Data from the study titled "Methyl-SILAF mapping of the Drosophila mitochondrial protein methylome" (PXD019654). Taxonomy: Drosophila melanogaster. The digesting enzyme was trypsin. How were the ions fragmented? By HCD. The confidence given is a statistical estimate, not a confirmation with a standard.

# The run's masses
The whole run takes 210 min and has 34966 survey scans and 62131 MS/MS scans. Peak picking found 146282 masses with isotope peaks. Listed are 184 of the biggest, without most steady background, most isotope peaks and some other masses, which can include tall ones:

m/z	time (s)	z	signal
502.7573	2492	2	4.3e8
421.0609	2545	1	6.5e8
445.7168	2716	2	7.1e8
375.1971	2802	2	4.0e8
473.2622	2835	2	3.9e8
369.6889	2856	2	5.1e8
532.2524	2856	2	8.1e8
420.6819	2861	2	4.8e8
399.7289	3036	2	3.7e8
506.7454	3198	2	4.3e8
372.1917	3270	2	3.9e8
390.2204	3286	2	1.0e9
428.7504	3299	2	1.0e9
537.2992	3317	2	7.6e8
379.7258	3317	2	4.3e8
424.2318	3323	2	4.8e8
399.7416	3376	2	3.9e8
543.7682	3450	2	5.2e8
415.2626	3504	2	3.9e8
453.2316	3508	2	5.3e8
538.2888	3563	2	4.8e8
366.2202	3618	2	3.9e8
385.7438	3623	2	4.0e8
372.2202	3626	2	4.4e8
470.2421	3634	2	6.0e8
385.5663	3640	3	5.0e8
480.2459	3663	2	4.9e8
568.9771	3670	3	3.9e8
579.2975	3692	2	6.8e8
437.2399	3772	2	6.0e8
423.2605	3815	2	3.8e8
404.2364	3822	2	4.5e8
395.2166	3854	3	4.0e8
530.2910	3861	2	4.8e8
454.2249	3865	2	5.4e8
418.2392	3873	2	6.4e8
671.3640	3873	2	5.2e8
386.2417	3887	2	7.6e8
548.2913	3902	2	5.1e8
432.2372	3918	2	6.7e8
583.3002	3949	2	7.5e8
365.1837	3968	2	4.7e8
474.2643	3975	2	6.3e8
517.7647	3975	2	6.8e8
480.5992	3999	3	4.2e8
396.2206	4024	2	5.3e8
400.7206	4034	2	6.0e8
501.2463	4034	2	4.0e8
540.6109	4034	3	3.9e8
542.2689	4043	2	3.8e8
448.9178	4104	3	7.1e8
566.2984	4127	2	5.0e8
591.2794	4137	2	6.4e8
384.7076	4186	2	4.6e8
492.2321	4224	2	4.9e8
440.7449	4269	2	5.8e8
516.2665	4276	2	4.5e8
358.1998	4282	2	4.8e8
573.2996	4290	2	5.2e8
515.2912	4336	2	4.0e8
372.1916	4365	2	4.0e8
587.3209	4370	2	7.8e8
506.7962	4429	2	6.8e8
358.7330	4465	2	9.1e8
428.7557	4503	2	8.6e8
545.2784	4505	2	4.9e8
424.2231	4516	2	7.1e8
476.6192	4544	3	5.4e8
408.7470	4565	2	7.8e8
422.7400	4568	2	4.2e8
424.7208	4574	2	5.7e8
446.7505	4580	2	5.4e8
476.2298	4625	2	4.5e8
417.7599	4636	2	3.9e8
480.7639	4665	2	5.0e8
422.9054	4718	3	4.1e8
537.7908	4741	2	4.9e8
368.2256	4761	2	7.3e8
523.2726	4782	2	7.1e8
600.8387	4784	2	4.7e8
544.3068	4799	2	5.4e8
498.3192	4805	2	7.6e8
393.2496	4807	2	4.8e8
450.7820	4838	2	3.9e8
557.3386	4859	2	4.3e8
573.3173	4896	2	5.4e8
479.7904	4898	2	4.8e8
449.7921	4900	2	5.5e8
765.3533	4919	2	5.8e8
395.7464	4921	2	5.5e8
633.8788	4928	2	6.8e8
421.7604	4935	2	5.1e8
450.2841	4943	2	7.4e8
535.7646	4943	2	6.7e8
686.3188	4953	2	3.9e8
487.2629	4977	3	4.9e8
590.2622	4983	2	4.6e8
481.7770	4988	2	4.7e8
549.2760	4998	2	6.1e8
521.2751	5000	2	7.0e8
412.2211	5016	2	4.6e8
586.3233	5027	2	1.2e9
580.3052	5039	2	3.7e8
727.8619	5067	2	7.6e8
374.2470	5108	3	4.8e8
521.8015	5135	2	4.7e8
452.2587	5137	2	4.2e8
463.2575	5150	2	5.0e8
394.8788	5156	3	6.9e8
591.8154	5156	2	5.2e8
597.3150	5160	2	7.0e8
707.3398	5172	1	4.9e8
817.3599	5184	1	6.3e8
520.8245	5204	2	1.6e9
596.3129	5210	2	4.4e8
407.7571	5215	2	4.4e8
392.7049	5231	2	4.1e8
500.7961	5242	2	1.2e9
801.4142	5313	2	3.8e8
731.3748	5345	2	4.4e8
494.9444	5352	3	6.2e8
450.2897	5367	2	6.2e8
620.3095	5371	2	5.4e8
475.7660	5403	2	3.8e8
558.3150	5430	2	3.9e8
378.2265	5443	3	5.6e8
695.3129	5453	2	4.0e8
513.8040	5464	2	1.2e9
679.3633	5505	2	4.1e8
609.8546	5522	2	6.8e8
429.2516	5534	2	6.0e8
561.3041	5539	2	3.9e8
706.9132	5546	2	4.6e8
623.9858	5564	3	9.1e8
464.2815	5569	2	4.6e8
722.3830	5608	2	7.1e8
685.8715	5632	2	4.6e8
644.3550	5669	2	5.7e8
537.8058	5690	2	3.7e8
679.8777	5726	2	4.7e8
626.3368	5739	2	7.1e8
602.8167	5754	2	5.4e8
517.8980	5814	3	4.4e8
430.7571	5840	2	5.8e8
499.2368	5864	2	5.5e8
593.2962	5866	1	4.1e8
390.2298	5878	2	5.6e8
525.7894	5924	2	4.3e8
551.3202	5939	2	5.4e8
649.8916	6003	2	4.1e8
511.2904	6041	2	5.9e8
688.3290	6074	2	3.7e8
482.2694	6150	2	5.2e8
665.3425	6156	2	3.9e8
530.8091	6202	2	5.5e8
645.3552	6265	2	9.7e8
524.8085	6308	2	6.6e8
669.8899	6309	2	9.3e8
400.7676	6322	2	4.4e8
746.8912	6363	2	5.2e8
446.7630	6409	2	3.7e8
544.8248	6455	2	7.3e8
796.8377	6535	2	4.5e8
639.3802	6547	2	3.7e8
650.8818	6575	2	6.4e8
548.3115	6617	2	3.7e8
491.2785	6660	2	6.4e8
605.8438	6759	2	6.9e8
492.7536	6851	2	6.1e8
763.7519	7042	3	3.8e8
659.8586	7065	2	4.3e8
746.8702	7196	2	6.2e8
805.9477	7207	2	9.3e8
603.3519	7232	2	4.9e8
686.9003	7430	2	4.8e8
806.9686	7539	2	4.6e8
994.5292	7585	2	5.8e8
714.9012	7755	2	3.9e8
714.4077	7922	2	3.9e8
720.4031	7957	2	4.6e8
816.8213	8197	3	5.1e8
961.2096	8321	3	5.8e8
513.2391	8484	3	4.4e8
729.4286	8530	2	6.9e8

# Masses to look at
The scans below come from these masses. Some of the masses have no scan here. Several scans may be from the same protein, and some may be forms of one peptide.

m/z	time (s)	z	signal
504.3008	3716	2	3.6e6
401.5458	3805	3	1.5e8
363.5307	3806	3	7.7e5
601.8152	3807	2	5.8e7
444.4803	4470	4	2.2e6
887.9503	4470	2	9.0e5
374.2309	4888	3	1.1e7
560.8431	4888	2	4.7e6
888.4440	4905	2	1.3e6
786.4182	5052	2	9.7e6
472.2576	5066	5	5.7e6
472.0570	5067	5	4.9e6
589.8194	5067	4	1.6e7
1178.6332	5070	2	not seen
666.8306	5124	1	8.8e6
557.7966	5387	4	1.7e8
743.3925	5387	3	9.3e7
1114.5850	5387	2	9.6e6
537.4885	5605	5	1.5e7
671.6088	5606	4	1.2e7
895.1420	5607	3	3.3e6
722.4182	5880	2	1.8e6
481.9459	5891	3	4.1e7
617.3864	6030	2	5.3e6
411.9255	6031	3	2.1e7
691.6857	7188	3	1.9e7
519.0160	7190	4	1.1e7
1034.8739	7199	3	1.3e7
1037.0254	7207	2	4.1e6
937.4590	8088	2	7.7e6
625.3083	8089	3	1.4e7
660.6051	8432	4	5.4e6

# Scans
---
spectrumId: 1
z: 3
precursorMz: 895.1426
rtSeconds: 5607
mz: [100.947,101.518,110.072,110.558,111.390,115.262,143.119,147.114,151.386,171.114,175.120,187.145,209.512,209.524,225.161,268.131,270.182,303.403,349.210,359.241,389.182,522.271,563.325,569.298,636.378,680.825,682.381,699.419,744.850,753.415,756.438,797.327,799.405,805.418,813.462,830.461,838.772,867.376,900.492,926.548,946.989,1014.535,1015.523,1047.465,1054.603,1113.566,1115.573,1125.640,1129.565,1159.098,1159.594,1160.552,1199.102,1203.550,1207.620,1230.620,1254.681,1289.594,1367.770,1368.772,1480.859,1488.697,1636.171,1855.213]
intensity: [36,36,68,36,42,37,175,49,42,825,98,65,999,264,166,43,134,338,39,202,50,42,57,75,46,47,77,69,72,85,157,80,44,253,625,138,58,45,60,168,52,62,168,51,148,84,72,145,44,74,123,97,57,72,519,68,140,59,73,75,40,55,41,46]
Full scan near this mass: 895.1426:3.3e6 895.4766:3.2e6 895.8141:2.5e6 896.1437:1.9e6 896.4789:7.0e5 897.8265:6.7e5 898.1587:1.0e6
First choice: VAVPSTVHC(+57.02)DHLIEAQIGGPKDLAR
Est. probability: 99%
Peaks accounted for: y1 175.12 | y3 359.24 | y6 699.42 | y7 756.44 | y8 813.46 | y9 926.55 | y10 1054.60 | y11 1125.64 | y11^2 563.33 | y12 1254.68 | y13 1367.77 | y14 1480.86 | y17^2 946.99 | y18^2 1015.52 | y20^2 1115.57 | y21^2 1159.10 | y22^2 1207.62 | y22^3 805.42 | b2 171.11 | b3 270.18 | y22-NH3^2 1199.10 | b7-H2O 636.38 | a2 143.12 | PSTVH internal 522.27 | imm. H 110.07 | y21^2+i 1159.59 | y13+i 1368.77

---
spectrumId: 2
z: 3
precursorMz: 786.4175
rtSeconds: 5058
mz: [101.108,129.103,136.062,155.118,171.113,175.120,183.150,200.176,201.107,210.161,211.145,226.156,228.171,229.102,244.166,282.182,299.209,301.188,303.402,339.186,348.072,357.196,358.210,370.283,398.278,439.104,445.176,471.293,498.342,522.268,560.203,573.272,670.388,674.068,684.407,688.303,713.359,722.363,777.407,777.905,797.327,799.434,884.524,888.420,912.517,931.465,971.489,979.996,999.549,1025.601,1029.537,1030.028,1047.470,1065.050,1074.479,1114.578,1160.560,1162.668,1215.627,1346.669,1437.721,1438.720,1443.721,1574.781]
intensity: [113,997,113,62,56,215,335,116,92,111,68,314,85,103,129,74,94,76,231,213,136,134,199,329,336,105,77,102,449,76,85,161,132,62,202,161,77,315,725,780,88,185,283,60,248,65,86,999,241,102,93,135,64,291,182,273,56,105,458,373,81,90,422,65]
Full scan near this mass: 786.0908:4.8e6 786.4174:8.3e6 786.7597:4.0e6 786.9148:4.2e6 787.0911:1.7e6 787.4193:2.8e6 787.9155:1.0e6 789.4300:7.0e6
First choice: KVAVPSTVHC(+57.02)DHLIEAQIGGPK via the M+1 peak
Est. probability: 90%
Peaks accounted for: y2 244.17 | y3 301.19 | y4 358.21 | y5 471.29 | y7 670.39 | y8 799.43 | y9 912.52 | y10 1025.60 | y11 1162.67 | y13 1437.72 | y14 1574.78 | y17^2 931.47 | y18^2 980.00 | y19^2 1029.54 | y20^2 1065.05 | y21^2 1114.58 | b2 228.17 | b3 299.21 | b4 398.28 | y1-H2O 129.10 | y2-H2O 226.16 | y18-NH3^2 971.49 | b2-H2O 210.16 | b2-NH3 211.15 | b3-NH3 282.18 | a1 101.11 | a2 200.18 | a4 370.28 | PSTVH internal 522.27 | y13+i 1438.72

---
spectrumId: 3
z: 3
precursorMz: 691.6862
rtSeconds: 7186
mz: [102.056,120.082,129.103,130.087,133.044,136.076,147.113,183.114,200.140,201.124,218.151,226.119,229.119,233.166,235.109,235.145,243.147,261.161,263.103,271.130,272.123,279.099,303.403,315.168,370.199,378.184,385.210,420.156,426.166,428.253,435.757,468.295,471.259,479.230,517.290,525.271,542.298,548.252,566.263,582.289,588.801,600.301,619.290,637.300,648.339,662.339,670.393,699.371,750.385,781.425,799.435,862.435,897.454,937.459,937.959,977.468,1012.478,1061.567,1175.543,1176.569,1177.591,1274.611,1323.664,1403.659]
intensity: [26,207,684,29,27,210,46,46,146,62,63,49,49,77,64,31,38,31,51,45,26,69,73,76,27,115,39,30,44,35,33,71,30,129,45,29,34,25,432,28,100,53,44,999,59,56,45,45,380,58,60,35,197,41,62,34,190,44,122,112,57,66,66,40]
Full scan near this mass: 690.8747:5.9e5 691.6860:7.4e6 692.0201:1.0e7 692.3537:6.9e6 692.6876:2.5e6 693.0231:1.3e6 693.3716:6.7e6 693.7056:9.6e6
First choice: AKDLNKEVYDFLASTC(+57.02)AK
Est. probability: 99%
Peaks accounted for: y1 147.11 | y2 218.15 | y3 378.18 | y4 479.23 | y5 566.26 | y6 637.30 | y7 750.39 | y8 897.45 | y9 1012.48 | y10 1175.54 | y11 1274.61 | y12 1403.66 | y16^2 937.46 | b2 200.14 | b3 315.17 | b4 428.25 | b5 542.30 | b6 670.39 | b7 799.44 | b9 1061.57 | b10^2 588.80 | b11 1323.66 | b11^2 662.34 | y1-H2O 129.10 | y1-NH3 130.09 | y2-NH3 201.12 | y5-H2O 548.25 | y6-H2O 619.29 | b2-NH3 183.11 | b5-NH3 525.27 | b7-H2O 781.43 | DL internal 229.12 | FL-CO internal 233.17 | DF-CO internal 235.11 | NK internal 243.15 | FL internal 261.16 | DF internal 263.10 | YD internal 279.10 | ASTC(+57.02) internal 420.16 | YDF internal 426.17 | KDLN internal 471.26 | imm. E 102.06 | imm. F 120.08 | imm. C(cam) 133.04 | imm. Y 136.08 | y16^2+i 937.96

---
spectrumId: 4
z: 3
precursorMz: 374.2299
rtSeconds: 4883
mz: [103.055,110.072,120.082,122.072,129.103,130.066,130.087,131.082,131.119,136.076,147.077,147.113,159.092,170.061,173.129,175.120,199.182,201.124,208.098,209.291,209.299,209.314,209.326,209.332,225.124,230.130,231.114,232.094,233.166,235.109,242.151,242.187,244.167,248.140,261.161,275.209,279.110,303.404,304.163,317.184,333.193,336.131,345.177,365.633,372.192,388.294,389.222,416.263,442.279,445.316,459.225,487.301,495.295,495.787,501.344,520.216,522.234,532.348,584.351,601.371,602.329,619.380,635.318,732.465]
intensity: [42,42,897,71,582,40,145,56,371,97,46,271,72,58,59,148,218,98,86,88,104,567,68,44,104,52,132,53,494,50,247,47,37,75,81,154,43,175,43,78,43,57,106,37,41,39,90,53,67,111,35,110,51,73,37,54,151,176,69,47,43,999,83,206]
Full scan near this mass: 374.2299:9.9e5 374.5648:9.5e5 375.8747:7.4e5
First choice: LQFISSGLKK
Est. probability: 99%
Peaks accounted for: y1 147.11 | y2 275.21 | y3 388.29 | y4 445.32 | y5 532.35 | y6 619.38 | y7 732.47 | b2 242.15 | b3 389.22 | y1-H2O 129.10 | y1-NH3 130.09 | y6-H2O 601.37 | y9-H2O^2 495.30 | y9-NH3^2 495.79 | b2-NH3 225.12 | b3-NH3 372.19 | IS-CO internal 173.13 | IS internal 201.12 | SSG internal 232.09 | FI-CO internal 233.17 | LK internal 242.19 | FI internal 261.16 | ISSG internal 345.18 | imm. F 120.08

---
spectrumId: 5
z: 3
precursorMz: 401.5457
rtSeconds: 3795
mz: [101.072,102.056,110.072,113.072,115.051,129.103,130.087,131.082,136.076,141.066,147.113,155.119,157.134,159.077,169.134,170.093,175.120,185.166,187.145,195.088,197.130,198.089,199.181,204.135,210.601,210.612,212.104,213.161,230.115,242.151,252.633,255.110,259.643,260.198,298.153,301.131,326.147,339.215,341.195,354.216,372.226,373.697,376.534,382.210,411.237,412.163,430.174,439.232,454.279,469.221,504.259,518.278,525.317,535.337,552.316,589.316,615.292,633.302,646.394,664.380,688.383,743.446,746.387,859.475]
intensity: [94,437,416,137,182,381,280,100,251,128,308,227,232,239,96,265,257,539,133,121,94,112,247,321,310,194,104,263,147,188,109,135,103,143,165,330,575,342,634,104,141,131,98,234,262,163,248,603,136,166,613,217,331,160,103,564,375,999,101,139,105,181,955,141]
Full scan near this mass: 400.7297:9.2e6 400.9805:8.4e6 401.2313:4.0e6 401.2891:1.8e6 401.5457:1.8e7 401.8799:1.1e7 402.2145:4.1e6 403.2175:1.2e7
First choice: GGTGAIIEYHGK
Est. probability: 99%
Peaks accounted for: y1 147.11 | y2 204.14 | y3 341.20 | y4 504.26 | y4^2 252.63 | y5 633.30 | y6 746.39 | y6^2 373.70 | y7 859.48 | b2 115.05 | y1-H2O 129.10 | y1-NH3 130.09 | y5-H2O 615.29 | b3-H2O 198.09 | b4-H2O 255.11 | b5-H2O 326.15 | b6-H2O 439.23 | b7-H2O 552.32 | GT-CO internal 131.08 | GT-H2O internal 141.07 | GT internal 159.08 | HG internal 195.09 | TGA-H2O internal 212.10 | TGA internal 230.12 | GAI internal 242.15 | YH internal 301.13 | EYH-H2O internal 412.16 | EYH internal 430.17 | imm. E 102.06 | imm. H 110.07 | imm. Y 136.08

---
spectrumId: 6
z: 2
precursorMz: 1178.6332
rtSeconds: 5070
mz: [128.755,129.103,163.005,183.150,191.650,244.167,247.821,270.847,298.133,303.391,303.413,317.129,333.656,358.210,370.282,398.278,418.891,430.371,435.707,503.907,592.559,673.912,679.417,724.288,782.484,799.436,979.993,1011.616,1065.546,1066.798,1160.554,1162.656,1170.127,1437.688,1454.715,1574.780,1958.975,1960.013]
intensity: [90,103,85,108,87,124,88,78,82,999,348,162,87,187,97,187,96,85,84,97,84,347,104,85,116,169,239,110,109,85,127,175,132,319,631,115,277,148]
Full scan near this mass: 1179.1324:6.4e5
First choice: KVAVPSTVHC(+57.02)DHLIEAQIGGPK
Est. probability: 90%
Peaks accounted for: y2 244.17 | y4 358.21 | y8 799.44 | y11 1162.66 | y14 1574.78 | y18 1958.98 | y18^2 979.99 | b4 398.28 | b8 782.48 | y1-H2O 129.10 | a4 370.28 | p-NH3^2 1170.13

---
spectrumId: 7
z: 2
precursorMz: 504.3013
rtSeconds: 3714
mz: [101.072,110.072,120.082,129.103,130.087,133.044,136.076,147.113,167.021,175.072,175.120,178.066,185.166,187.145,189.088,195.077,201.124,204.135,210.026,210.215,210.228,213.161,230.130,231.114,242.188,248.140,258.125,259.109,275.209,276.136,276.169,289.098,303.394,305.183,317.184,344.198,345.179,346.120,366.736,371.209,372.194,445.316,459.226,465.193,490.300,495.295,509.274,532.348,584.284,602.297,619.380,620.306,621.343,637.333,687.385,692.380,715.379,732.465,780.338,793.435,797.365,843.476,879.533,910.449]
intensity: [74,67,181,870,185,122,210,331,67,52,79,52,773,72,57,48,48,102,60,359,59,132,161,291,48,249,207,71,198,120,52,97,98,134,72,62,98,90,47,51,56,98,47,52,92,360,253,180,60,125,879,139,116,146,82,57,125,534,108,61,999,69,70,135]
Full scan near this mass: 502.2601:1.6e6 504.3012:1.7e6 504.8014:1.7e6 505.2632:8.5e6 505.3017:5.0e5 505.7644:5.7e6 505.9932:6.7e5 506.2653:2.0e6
Relative to scan 4, the neutral mass is about 113.08 Da lighter. The peaks in common include scan 4's y1, y2, y4, y5, y6 and y7. Moved by the same mass: that scan's b3 to 276.14 (b2 here).
First choice: QFISSGLKK
Est. probability: 99%
Peaks accounted for: y1 147.11 | y2 275.21 | y4 445.32 | y5 532.35 | y6 619.38 | y7 732.47 | y7^2 366.74 | y8 879.53 | b2 276.14 | b6 620.31 | y1-H2O 129.10 | y1-NH3 130.09 | b2-H2O 258.13 | b2-NH3 259.11 | b3-H2O 371.21 | b3-NH3 372.19 | b4-NH3 459.23 | b6-H2O 602.30 | b7-H2O 715.38 | b8-H2O 843.48 | a1 101.07 | a2 248.14 | p-H2O^2 495.30 | ISSG internal 345.18 | imm. F 120.08

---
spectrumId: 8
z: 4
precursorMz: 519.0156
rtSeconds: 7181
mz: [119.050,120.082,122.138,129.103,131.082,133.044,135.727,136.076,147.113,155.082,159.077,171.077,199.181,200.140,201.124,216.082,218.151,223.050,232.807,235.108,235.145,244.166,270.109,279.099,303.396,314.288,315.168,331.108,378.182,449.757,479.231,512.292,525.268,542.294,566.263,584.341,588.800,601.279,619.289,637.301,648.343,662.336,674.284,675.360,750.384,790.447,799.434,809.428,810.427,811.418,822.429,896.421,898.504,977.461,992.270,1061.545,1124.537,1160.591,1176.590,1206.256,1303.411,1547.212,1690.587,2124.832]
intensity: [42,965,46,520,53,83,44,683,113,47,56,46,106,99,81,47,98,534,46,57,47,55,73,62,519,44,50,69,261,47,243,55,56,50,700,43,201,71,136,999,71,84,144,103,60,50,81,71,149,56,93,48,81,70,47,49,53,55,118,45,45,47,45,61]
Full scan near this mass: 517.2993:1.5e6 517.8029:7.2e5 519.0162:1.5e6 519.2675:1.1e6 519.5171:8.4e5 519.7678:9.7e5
The same neutral mass as scan 3, in a different charge state and at about the same time. The peaks in common include that scan's b11^2, y1, y2, y3, y4, y5, y6 and y7.
First choice: AKDLNKEVYDFLASTC(+57.02)AK
Est. probability: 99%
Peaks accounted for: y1 147.11 | y2 218.15 | y3 378.18 | y4 479.23 | y5 566.26 | y6 637.30 | y7 750.38 | b2 200.14 | b3 315.17 | b5 542.29 | b7 799.43 | b8 898.50 | b8^2 449.76 | b10 1176.59 | b10^2 588.80 | b11^2 662.34 | y1-H2O 129.10 | y2-NH3 201.12 | b5-NH3 525.27 | AS-CO internal 131.08 | AS internal 159.08 | YD internal 279.10 | imm. F 120.08 | imm. C(cam) 133.04 | imm. Y 136.08

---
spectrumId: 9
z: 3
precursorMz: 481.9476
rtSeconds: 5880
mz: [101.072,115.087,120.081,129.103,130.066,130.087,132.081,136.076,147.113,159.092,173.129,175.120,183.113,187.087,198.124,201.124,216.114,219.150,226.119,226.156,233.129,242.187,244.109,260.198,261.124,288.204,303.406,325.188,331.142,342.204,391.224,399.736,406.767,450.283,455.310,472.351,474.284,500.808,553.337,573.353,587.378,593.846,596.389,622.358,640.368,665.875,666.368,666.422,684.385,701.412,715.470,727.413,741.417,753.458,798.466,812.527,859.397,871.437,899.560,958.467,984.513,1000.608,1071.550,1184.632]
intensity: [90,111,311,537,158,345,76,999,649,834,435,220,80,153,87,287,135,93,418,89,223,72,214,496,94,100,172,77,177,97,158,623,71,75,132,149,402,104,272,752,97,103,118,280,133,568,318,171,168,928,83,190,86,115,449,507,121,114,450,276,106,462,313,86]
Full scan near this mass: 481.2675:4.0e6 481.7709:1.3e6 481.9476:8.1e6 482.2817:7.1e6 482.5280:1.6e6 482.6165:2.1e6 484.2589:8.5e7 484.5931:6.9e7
First choice: ISGWTSPKDVILK
Est. probability: 99%
Peaks accounted for: y1 147.11 | y2 260.20 | y4 472.35 | y5 587.38 | y6 715.47 | y7 812.53 | y7^2 406.77 | y8 899.56 | y8^2 450.28 | y9 1000.61 | y9^2 500.81 | y10^2 593.85 | y11^2 622.36 | y12^2 665.88 | b2 201.12 | b10 1071.55 | b11 1184.63 | y1-H2O 129.10 | y1-NH3 130.09 | y2-H2O 242.19 | b2-H2O 183.11 | a2 173.13 | SGW internal 331.14 | PKDVI internal 553.34 | PKDVIL internal 666.42 | imm. W 159.09
Looks chimeric with: YPQVWLR/2 at m/z 481.27, with y1 175.12 | b2 261.12 | y2 288.20 | y3 474.28 | y4 573.35 | y5 701.41 | y6 798.47

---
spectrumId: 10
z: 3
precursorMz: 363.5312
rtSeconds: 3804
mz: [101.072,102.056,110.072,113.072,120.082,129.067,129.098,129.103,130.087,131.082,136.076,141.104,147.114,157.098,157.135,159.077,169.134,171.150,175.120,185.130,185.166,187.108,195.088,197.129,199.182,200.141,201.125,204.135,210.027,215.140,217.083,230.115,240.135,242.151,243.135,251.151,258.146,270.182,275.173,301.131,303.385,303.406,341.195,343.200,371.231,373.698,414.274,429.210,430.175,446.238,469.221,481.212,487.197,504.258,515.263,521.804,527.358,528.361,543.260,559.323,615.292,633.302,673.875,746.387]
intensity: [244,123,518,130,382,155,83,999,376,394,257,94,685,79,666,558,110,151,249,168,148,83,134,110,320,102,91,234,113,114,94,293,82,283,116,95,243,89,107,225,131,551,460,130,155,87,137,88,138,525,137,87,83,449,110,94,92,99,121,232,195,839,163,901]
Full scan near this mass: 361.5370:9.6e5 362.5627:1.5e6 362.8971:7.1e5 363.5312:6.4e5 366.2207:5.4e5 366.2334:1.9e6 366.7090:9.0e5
Compared with scan 5, the neutral mass is about 114.04 Da lighter. The two peak together, so the shorter may have broken off the longer in the ion source. The peaks in common include that scan's y1, y2, y3, y4, y5, y6 and y6^2.
First choice: TGAIIEYHGK
Est. probability: 99%
Peaks accounted for: y1 147.11 | y2 204.14 | y3 341.20 | y4 504.26 | y5 633.30 | y6 746.39 | y6^2 373.70 | b2 159.08 | b3 230.12 | b4 343.20 | y1-H2O 129.10 | y1-NH3 130.09 | y2-NH3 187.11 | y5-H2O 615.29 | a2 131.08 | GA-CO internal 101.07 | GA internal 129.07 | AI-CO internal 157.14 | AI internal 185.13 | HG internal 195.09 | IE-CO internal 215.14 | GAI internal 242.15 | IE internal 243.14 | YH internal 301.13 | EYH internal 430.18 | EYHG internal 487.20 | IEYH internal 543.26 | imm. E 102.06 | imm. H 110.07 | imm. Y 136.08

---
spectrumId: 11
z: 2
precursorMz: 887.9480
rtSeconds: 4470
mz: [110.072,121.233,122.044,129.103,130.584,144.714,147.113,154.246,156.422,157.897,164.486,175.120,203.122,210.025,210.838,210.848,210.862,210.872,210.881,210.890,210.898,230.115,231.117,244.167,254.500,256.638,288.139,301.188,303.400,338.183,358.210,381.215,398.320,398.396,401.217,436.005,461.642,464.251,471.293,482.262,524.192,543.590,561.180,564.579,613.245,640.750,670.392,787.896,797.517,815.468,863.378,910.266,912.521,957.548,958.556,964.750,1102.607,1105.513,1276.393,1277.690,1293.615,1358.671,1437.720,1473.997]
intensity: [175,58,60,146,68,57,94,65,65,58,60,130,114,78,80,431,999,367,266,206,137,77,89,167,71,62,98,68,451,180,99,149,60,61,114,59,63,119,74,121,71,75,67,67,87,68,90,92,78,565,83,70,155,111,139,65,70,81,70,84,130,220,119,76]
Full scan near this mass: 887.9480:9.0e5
First choice: TVHC(+57.02)DHLIEAQIGGPK
Est. probability: 90%
Peaks accounted for: y1 147.11 | y2 244.17 | y3 301.19 | y4 358.21 | y5 471.29 | y7 670.39 | y9 912.52 | y12 1277.69 | y13 1437.72 | y14^2 787.90 | b3 338.18 | b5 613.25 | b7 863.38 | b9 1105.51 | y1-H2O 129.10 | imm. H 110.07

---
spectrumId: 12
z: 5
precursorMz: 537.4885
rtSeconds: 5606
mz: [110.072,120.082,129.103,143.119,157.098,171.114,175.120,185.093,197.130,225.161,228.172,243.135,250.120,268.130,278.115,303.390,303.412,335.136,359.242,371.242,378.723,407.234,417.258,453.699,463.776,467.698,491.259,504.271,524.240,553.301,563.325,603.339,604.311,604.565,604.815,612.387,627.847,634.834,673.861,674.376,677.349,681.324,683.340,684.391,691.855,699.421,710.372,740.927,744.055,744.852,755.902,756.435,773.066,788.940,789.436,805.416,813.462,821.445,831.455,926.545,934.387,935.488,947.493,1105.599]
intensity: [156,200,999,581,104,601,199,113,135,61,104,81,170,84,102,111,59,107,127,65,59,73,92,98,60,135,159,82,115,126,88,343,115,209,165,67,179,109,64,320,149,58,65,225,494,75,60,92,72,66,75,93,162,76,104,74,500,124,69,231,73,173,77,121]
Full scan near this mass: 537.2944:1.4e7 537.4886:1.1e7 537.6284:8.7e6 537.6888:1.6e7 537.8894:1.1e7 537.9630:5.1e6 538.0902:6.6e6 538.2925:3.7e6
The same neutral mass as scan 1, in a different charge state and at about the same time. Recurring here: scan 1's y1, y3, y6, y7, y8, y9, y11^2 and y22^3.
First choice: VAVPSTVHC(+57.02)DHLIEAQIGGPKDLAR
Est. probability: 99%
Peaks accounted for: y1 175.12 | y3 359.24 | y6 699.42 | y7 756.44 | y7^2 378.72 | y8 813.46 | y8^2 407.23 | y9 926.55 | y9^2 463.78 | y11^2 563.33 | y12^2 627.85 | y13^2 684.39 | y14^2 740.93 | y18^3 677.35 | y19^3 710.37 | y20^3 744.06 | y21^3 773.07 | y22^3 805.42 | b2 171.11 | a2 143.12 | imm. H 110.07

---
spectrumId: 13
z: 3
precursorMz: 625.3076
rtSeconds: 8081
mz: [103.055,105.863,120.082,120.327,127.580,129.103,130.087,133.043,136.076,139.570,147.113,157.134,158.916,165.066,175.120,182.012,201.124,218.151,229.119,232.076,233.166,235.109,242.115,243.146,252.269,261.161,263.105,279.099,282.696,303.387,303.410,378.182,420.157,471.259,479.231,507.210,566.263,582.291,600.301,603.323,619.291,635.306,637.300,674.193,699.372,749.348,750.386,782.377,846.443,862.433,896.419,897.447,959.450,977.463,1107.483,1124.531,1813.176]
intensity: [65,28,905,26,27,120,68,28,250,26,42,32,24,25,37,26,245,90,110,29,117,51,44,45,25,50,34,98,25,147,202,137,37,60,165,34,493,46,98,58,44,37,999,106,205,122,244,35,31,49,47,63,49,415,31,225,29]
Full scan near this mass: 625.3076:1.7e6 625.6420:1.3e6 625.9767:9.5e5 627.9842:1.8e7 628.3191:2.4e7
Relative to scan 8, this peptide measures about 199.13 Da lighter. Shared peaks include scan 8's y1, y2, y3, y4, y5, y6 and y7. Moved by the same mass: scan 8's b7 to 600.30 (b5 here), b8 to 699.37 (b6 here), b10 to 977.46 (b8 here).
First choice: DLNKEVYDFLASTC(+57.02)AK
Est. probability: 99%
Peaks accounted for: y1 147.11 | y2 218.15 | y3 378.18 | y4 479.23 | y5 566.26 | y6 637.30 | y7 750.39 | y8 897.45 | b2 229.12 | b4 471.26 | b5 600.30 | b6 699.37 | b7 862.43 | b8 977.46 | b9 1124.53 | y1-H2O 129.10 | y1-NH3 130.09 | b5-H2O 582.29 | b8-H2O 959.45 | a2 201.12 | C(+57.02)A internal 232.08 | FL-CO internal 233.17 | DF-CO internal 235.11 | NK internal 243.15 | FL internal 261.16 | DF internal 263.11 | YD internal 279.10 | ASTC(+57.02) internal 420.16 | EVYD internal 507.21 | imm. F 120.08 | imm. C(cam) 133.04 | imm. Y 136.08

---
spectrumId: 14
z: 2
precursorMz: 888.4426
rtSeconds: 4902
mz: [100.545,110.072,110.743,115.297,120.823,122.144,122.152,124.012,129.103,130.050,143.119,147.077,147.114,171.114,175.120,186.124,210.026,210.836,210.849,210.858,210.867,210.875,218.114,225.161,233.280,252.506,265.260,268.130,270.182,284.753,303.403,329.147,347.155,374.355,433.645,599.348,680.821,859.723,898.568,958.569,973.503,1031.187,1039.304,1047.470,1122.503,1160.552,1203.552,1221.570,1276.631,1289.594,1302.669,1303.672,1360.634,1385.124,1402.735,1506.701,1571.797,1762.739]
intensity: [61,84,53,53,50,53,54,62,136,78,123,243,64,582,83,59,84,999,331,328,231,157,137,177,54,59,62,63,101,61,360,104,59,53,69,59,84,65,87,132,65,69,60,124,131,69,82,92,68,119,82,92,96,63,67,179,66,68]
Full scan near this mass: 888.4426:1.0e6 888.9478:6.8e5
Against scan 1, the neutral mass is about 907.54 Da lighter. Recurring here: scan 1's b2 and b3. Shifted by that mass: that scan's y12 to 347.16 (y3 here).
First choice: VAVPSTVHC(+57.02)DHLIEAQ
Est. probability: 99%
Peaks accounted for: y1 147.08 | y2 218.11 | y3 347.16 | y9 1122.50 | y10 1221.57 | y13 1506.70 | b2 171.11 | b3 270.18 | b11 1203.55 | y1-NH3 130.05 | y3-H2O 329.15 | a2 143.12 | imm. H 110.07

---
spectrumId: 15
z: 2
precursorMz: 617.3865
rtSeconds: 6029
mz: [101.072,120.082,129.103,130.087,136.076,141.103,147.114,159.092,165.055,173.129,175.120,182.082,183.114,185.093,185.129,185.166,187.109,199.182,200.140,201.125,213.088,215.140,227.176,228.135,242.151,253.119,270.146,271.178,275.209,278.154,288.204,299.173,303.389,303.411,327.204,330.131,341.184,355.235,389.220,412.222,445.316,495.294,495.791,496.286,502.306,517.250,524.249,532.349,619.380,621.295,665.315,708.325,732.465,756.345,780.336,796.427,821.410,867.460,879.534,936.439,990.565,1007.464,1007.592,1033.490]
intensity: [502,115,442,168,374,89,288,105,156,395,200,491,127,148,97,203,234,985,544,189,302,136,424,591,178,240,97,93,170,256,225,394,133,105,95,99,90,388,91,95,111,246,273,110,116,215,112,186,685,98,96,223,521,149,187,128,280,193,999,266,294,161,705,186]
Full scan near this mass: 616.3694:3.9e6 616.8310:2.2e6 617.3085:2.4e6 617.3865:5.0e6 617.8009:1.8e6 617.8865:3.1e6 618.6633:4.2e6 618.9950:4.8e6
Compared with scan 4, this peptide measures about 113.09 Da heavier. Shared peaks include that scan's y1, y2, y4, y5, y6 and y7. Shifted by that mass: scan 4's b2 to 355.24 (b3 here), b3 to 502.31 (b4 here).
First choice: LLQFISSGLKK
Est. probability: 99%
Peaks accounted for: y1 147.11 | y2 275.21 | y4 445.32 | y5 532.35 | y6 619.38 | y7 732.47 | y8 879.53 | y9 1007.59 | b2 227.18 | b3 355.24 | b4 502.31 | y1-H2O 129.10 | y1-NH3 130.09 | y9-NH3 990.57 | y9-H2O^2 495.29 | y9-NH3^2 495.79 | a2 199.18 | IS-CO internal 173.13 | IS-H2O internal 183.11 | IS internal 201.13 | LQ internal 242.15 | LQF internal 389.22 | imm. Q 101.07 | imm. F 120.08

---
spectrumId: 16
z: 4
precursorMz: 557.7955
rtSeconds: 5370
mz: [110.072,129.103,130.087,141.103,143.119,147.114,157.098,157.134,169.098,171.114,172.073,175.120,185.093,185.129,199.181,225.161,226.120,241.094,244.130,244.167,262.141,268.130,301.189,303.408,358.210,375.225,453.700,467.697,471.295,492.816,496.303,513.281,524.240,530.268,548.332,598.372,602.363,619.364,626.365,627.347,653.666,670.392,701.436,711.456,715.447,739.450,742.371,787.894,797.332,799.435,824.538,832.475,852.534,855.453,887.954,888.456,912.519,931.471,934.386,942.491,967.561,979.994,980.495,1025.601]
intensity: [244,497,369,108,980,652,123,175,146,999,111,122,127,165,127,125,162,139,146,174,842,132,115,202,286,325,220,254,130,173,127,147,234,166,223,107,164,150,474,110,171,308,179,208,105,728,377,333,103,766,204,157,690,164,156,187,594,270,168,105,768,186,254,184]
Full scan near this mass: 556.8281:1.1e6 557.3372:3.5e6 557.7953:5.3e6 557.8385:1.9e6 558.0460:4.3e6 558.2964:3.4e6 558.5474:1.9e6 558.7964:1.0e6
Relative to scan 6, this peptide measures about 128.10 Da lighter. Shared peaks include that scan's y2, y4, y8 and y18^2.
First choice: VAVPSTVHC(+57.02)DHLIEAQIGGPK
Est. probability: 99%
Peaks accounted for: y1 147.11 | y2 244.17 | y3 301.19 | y4 358.21 | y5 471.30 | y7 670.39 | y8 799.44 | y9 912.52 | y10 1025.60 | y14^2 787.89 | y16^2 887.95 | y17^2 931.47 | y18^2 979.99 | y18^3 653.67 | b2 171.11 | y1-H2O 129.10 | y1-NH3 130.09 | a2 143.12 | imm. H 110.07 | y16^2+i 888.46 | y18^2+i 980.50

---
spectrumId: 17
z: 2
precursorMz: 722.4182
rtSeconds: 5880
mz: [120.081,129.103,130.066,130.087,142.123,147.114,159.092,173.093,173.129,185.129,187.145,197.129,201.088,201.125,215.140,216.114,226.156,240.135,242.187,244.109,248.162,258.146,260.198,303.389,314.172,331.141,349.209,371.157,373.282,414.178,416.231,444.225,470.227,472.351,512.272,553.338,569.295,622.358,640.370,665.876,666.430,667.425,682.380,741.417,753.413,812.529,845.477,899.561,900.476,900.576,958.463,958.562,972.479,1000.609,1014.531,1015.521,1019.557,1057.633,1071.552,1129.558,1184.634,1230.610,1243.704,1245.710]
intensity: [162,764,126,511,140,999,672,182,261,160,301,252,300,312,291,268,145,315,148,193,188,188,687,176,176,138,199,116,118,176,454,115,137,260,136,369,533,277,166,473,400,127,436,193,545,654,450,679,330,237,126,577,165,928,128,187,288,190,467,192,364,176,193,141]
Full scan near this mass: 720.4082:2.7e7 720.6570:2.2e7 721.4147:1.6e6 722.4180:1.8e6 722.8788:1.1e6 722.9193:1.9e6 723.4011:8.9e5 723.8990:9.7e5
Same neutral mass as scan 9, at another charge and at about the same time. Recurring here: scan 9's y1, y2, y4, y7, y8, y9, y11^2 and y12^2.
First choice: ISGWTSPKDVILK
Est. probability: 99%
Peaks accounted for: y1 147.11 | y2 260.20 | y3 373.28 | y4 472.35 | y7 812.53 | y8 899.56 | y9 1000.61 | y11 1243.70 | y11^2 622.36 | y12^2 665.88 | b2 201.13 | b3 258.15 | b4 444.23 | b9 972.48 | b10 1071.55 | b11 1184.63 | y1-H2O 129.10 | y1-NH3 130.09 | y2-H2O 242.19 | b3-H2O 240.14 | a2 173.13 | a4 416.23 | GW-CO internal 216.11 | PK internal 226.16 | GW internal 244.11 | SGW internal 331.14 | PKDVI internal 553.34 | imm. W 159.09

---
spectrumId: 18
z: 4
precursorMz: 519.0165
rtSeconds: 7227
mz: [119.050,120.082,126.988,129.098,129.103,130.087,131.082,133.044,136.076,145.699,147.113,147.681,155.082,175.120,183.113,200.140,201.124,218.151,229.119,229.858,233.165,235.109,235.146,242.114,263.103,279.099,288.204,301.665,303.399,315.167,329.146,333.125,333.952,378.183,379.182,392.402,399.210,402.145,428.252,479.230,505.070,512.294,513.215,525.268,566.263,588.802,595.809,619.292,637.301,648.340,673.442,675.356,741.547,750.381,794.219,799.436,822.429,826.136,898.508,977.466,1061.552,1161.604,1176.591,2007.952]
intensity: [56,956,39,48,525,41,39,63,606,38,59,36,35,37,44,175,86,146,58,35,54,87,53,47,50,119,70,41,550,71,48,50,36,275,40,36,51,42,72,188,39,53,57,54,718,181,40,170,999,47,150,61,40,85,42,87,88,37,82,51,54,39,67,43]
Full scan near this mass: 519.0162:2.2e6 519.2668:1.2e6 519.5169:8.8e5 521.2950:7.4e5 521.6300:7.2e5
The same neutral mass as scan 3, at another charge. The peaks in common include that scan's b10^2, y1, y2, y3, y4, y5, y6 and y7.
First choice: AKDLNKEVYDFLASTC(+57.02)AK
Est. probability: 99%
Peaks accounted for: y1 147.11 | y2 218.15 | y3 378.18 | y4 479.23 | y5 566.26 | y6 637.30 | y7 750.38 | b2 200.14 | b3 315.17 | b4 428.25 | b7 799.44 | b8 898.51 | b10 1176.59 | b10^2 588.80 | y1-H2O 129.10 | y1-NH3 130.09 | y2-NH3 201.12 | b2-NH3 183.11 | b5-NH3 525.27 | DL internal 229.12 | DF-CO internal 235.11 | DF internal 263.10 | YD internal 279.10 | TC(+57.02)A internal 333.13 | imm. F 120.08 | imm. C(cam) 133.04 | imm. Y 136.08

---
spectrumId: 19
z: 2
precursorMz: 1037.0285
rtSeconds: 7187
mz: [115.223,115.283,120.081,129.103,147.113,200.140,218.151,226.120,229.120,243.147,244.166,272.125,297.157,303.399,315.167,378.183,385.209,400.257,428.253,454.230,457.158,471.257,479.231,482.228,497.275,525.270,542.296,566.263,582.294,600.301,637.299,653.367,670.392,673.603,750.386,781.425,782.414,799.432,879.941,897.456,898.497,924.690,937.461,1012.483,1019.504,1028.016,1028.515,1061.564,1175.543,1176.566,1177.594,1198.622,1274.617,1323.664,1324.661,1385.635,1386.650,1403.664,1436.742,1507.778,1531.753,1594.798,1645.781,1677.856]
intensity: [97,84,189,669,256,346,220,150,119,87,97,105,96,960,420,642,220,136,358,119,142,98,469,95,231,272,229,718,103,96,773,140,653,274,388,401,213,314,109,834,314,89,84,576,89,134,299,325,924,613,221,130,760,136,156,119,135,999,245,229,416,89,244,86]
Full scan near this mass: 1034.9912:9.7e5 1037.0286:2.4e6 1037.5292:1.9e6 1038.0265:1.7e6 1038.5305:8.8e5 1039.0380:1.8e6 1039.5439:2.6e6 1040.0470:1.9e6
Same neutral mass as scan 18, at another charge. Recurring here: that scan's b8, y1, y2, y3, y4, y5, y6 and y7.
First choice: AKDLNKEVYDFLASTC(+57.02)AK
Est. probability: 99%
Peaks accounted for: y1 147.11 | y2 218.15 | y3 378.18 | y4 479.23 | y5 566.26 | y6 637.30 | y7 750.39 | y8 897.46 | y9 1012.48 | y10 1175.54 | y11 1274.62 | y12 1403.66 | y13 1531.75 | y14 1645.78 | y15^2 879.94 | y16^2 937.46 | b2 200.14 | b3 315.17 | b4 428.25 | b5 542.30 | b6 670.39 | b7 799.43 | b8 898.50 | b9 1061.56 | b11 1323.66 | b12 1436.74 | b13 1507.78 | b14 1594.80 | y1-H2O 129.10 | y12-H2O 1385.64 | b3-H2O 297.16 | b5-NH3 525.27 | b6-NH3 653.37 | b7-H2O 781.43 | b7-NH3 782.41 | b15-H2O 1677.86 | a4 400.26 | p-H2O^2 1028.02 | p-NH3^2 1028.52 | DL internal 229.12 | NK internal 243.15 | KDLN internal 471.26 | imm. F 120.08 | b11+i 1324.66 | y12-H2O+i 1386.65

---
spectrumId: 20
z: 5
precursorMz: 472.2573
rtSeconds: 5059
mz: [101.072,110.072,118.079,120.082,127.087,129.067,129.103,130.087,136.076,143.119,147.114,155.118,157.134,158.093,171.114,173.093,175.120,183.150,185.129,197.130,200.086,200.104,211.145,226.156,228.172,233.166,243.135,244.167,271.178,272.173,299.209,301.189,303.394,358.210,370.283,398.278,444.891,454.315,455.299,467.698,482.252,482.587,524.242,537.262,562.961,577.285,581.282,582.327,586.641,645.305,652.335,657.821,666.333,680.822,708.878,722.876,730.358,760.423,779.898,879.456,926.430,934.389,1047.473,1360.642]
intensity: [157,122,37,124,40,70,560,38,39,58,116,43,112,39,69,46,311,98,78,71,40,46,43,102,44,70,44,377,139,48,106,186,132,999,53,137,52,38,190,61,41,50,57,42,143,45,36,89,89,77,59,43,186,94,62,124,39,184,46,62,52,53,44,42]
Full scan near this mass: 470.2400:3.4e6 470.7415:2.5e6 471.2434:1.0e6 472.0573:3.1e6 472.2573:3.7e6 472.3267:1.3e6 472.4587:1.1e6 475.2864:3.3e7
First choice: KVAVPSTVHC(+57.02)DHLIEAQIGGPK via the M+1 peak
Est. probability: 99%
Peaks accounted for: y1 147.11 | y2 244.17 | y3 301.19 | y4 358.21 | b2 228.17 | b3 299.21 | b4 398.28 | b12^2 666.33 | b13^2 722.88 | b13^3 482.25 | b15^3 562.96 | b16^2 879.46 | b16^3 586.64 | y1-H2O 129.10 | y1-NH3 130.09 | y2-H2O 226.16 | y6-NH3 582.33 | b2-NH3 211.15 | b12-NH3^2 657.82 | a4 370.28 | VA-CO internal 143.12 | VA internal 171.11 | VP internal 197.13 | AQ internal 200.10 | IE internal 243.14 | imm. Q 101.07 | imm. H 110.07 | b13^3+i 482.59

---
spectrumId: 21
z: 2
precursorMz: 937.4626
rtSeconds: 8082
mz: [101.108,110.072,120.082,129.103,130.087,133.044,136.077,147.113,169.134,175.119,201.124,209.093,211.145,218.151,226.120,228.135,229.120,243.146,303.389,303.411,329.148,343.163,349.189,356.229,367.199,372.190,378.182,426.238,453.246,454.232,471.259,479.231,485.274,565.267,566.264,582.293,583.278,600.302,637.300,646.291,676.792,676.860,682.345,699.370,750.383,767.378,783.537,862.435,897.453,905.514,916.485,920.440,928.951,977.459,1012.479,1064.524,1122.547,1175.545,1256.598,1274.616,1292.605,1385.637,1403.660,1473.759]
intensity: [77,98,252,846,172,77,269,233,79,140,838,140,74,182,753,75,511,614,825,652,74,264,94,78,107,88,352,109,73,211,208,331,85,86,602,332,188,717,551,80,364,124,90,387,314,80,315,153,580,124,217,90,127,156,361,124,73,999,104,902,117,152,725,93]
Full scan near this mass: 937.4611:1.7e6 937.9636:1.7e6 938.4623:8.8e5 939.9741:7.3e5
Same neutral mass as scan 13, at another charge and at about the same time. The peaks in common include that scan's y1, y2, y3, y4, y5, y6, y7 and y8.
First choice: DLNKEVYDFLASTC(+57.02)AK
Est. probability: 99%
Peaks accounted for: y1 147.11 | y2 218.15 | y3 378.18 | y4 479.23 | y5 566.26 | y6 637.30 | y7 750.38 | y8 897.45 | y9 1012.48 | y10 1175.55 | y11 1274.62 | y12 1403.66 | b2 229.12 | b3 343.16 | b4 471.26 | b5 600.30 | b6 699.37 | b7 862.44 | b8 977.46 | y1-H2O 129.10 | y1-NH3 130.09 | y11-H2O 1256.60 | y12-H2O 1385.64 | b4-H2O 453.25 | b4-NH3 454.23 | b5-H2O 582.29 | b5-NH3 583.28 | b6-NH3 682.35 | a2 201.12 | p-NH3^2 928.95 | LN internal 228.14 | NK internal 243.15 | LNK internal 356.23 | NKE internal 372.19 | LNKE internal 485.27 | imm. K 101.11 | imm. F 120.08 | imm. C(cam) 133.04 | imm. Y 136.08

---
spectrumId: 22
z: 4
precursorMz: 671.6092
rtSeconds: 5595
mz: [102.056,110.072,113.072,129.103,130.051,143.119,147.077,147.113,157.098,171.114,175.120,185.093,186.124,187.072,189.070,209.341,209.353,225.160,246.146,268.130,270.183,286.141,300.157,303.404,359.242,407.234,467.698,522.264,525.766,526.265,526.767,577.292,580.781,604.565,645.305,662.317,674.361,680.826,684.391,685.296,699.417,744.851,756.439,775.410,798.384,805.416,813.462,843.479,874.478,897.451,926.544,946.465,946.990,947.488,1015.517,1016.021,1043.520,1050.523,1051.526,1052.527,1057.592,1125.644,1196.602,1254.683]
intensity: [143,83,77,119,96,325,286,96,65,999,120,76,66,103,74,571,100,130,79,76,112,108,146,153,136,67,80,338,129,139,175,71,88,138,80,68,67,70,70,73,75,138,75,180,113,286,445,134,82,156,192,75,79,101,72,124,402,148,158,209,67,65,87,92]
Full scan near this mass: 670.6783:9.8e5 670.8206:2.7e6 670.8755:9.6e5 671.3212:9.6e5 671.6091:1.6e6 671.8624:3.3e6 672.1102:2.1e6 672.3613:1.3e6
Same neutral mass as scan 12, at another charge and at about the same time. Recurring here: scan 12's y3, y6, y7, y8, y8^2, y9, y13^2 and y22^3.
First choice: VAVPSTVHC(+57.02)DHLIEAQIGGPKDLAR
Est. probability: 99%
Peaks accounted for: y1 175.12 | y3 359.24 | y6 699.42 | y7 756.44 | y8 813.46 | y8^2 407.23 | y9 926.54 | y11 1125.64 | y12 1254.68 | y13^2 684.39 | y17^2 946.99 | y18^2 1015.52 | y22^3 805.42 | b2 171.11 | b3 270.18 | a2 143.12 | PST-H2O internal 268.13 | PST internal 286.14 | DLA internal 300.16 | imm. E 102.06 | imm. H 110.07 | y17^2+i 947.49 | y18^2+i 1016.02

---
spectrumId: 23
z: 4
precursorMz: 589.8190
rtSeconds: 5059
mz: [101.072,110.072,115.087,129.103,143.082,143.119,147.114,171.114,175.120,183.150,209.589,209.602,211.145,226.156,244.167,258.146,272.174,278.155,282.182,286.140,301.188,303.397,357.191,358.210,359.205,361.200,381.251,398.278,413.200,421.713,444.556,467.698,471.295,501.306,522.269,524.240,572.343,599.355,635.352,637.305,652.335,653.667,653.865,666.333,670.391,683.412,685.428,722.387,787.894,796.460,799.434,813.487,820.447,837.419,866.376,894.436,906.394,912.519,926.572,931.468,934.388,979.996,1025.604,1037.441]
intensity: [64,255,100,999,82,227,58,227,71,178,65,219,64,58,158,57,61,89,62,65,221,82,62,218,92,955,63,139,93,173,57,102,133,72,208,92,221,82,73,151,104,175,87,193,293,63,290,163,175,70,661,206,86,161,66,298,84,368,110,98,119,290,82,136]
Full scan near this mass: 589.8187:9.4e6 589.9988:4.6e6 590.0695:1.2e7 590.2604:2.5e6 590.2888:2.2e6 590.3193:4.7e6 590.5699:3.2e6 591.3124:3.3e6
Same neutral mass as scan 6, in a different charge state and at about the same time. The peaks in common include scan 6's b4, y2, y4, y8 and y18^2.
First choice: KVAVPSTVHC(+57.02)DHLIEAQIGGPK
Est. probability: 99%
Peaks accounted for: y1 147.11 | y2 244.17 | y3 301.19 | y4 358.21 | y5 471.30 | y6 599.36 | y7 670.39 | y8 799.43 | y9 912.52 | y10 1025.60 | y14^2 787.89 | y17^2 931.47 | y18^2 980.00 | y18^3 653.67 | b4 398.28 | b7 683.41 | b12^2 666.33 | b12^3 444.56 | y1-H2O 129.10 | y2-H2O 226.16 | b2-NH3 211.15 | b3-NH3 282.18 | b4-NH3 381.25 | PST internal 286.14 | PSTVH internal 522.27 | imm. Q 101.07 | imm. H 110.07

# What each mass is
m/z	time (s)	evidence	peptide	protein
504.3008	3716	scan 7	QFISSGLKK	mAcon1
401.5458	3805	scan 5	GGTGAIIEYHGK	mAcon1
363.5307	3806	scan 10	TGAIIEYHGK	mAcon1
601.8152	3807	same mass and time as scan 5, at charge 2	GGTGAIIEYHGK	mAcon1
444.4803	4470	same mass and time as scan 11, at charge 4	TVHC(+57.02)DHLIEAQIGGPK	mAcon1
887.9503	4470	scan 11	TVHC(+57.02)DHLIEAQIGGPK	mAcon1
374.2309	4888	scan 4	LQFISSGLKK	mAcon1
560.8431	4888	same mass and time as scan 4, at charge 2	LQFISSGLKK	mAcon1
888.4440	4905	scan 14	VAVPSTVHC(+57.02)DHLIEAQ	mAcon1
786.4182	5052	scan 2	KVAVPSTVHC(+57.02)DHLIEAQIGGPK via the M+1 peak	mAcon1
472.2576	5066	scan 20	KVAVPSTVHC(+57.02)DHLIEAQIGGPK via the M+1 peak	mAcon1
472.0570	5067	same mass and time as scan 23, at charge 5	KVAVPSTVHC(+57.02)DHLIEAQIGGPK	mAcon1
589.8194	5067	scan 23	KVAVPSTVHC(+57.02)DHLIEAQIGGPK	mAcon1
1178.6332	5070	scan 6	KVAVPSTVHC(+57.02)DHLIEAQIGGPK	mAcon1
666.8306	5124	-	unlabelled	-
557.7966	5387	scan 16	VAVPSTVHC(+57.02)DHLIEAQIGGPK	mAcon1
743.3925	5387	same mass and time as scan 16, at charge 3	VAVPSTVHC(+57.02)DHLIEAQIGGPK	mAcon1
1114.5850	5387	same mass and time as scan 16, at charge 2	VAVPSTVHC(+57.02)DHLIEAQIGGPK	mAcon1
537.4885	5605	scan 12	VAVPSTVHC(+57.02)DHLIEAQIGGPKDLAR	mAcon1
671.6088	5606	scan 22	VAVPSTVHC(+57.02)DHLIEAQIGGPKDLAR	mAcon1
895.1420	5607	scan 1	VAVPSTVHC(+57.02)DHLIEAQIGGPKDLAR	mAcon1
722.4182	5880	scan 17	ISGWTSPKDVILK	mAcon1
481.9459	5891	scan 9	ISGWTSPKDVILK	mAcon1
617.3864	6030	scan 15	LLQFISSGLKK	mAcon1
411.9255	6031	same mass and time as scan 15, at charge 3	LLQFISSGLKK	mAcon1
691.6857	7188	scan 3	AKDLNKEVYDFLASTC(+57.02)AK	mAcon1
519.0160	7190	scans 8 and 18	AKDLNKEVYDFLASTC(+57.02)AK	mAcon1
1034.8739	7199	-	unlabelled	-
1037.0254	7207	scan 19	AKDLNKEVYDFLASTC(+57.02)AK	mAcon1
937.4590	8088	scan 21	DLNKEVYDFLASTC(+57.02)AK	mAcon1
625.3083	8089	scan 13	DLNKEVYDFLASTC(+57.02)AK	mAcon1
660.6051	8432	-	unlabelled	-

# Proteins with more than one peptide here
- Scans 1, 2, 3, 4, 5, 6, 7, 8, 9, 10, 11, 12, 13, 14, 15, 16, 17, 18, 19, 20, 21, 22 and 23: 13 peptides of Aconitate hydratase, mitochondrial (mAcon1, Q9VIE8). These scans cover residues 114-167, 245-257 and 266-277 of its 787 residues.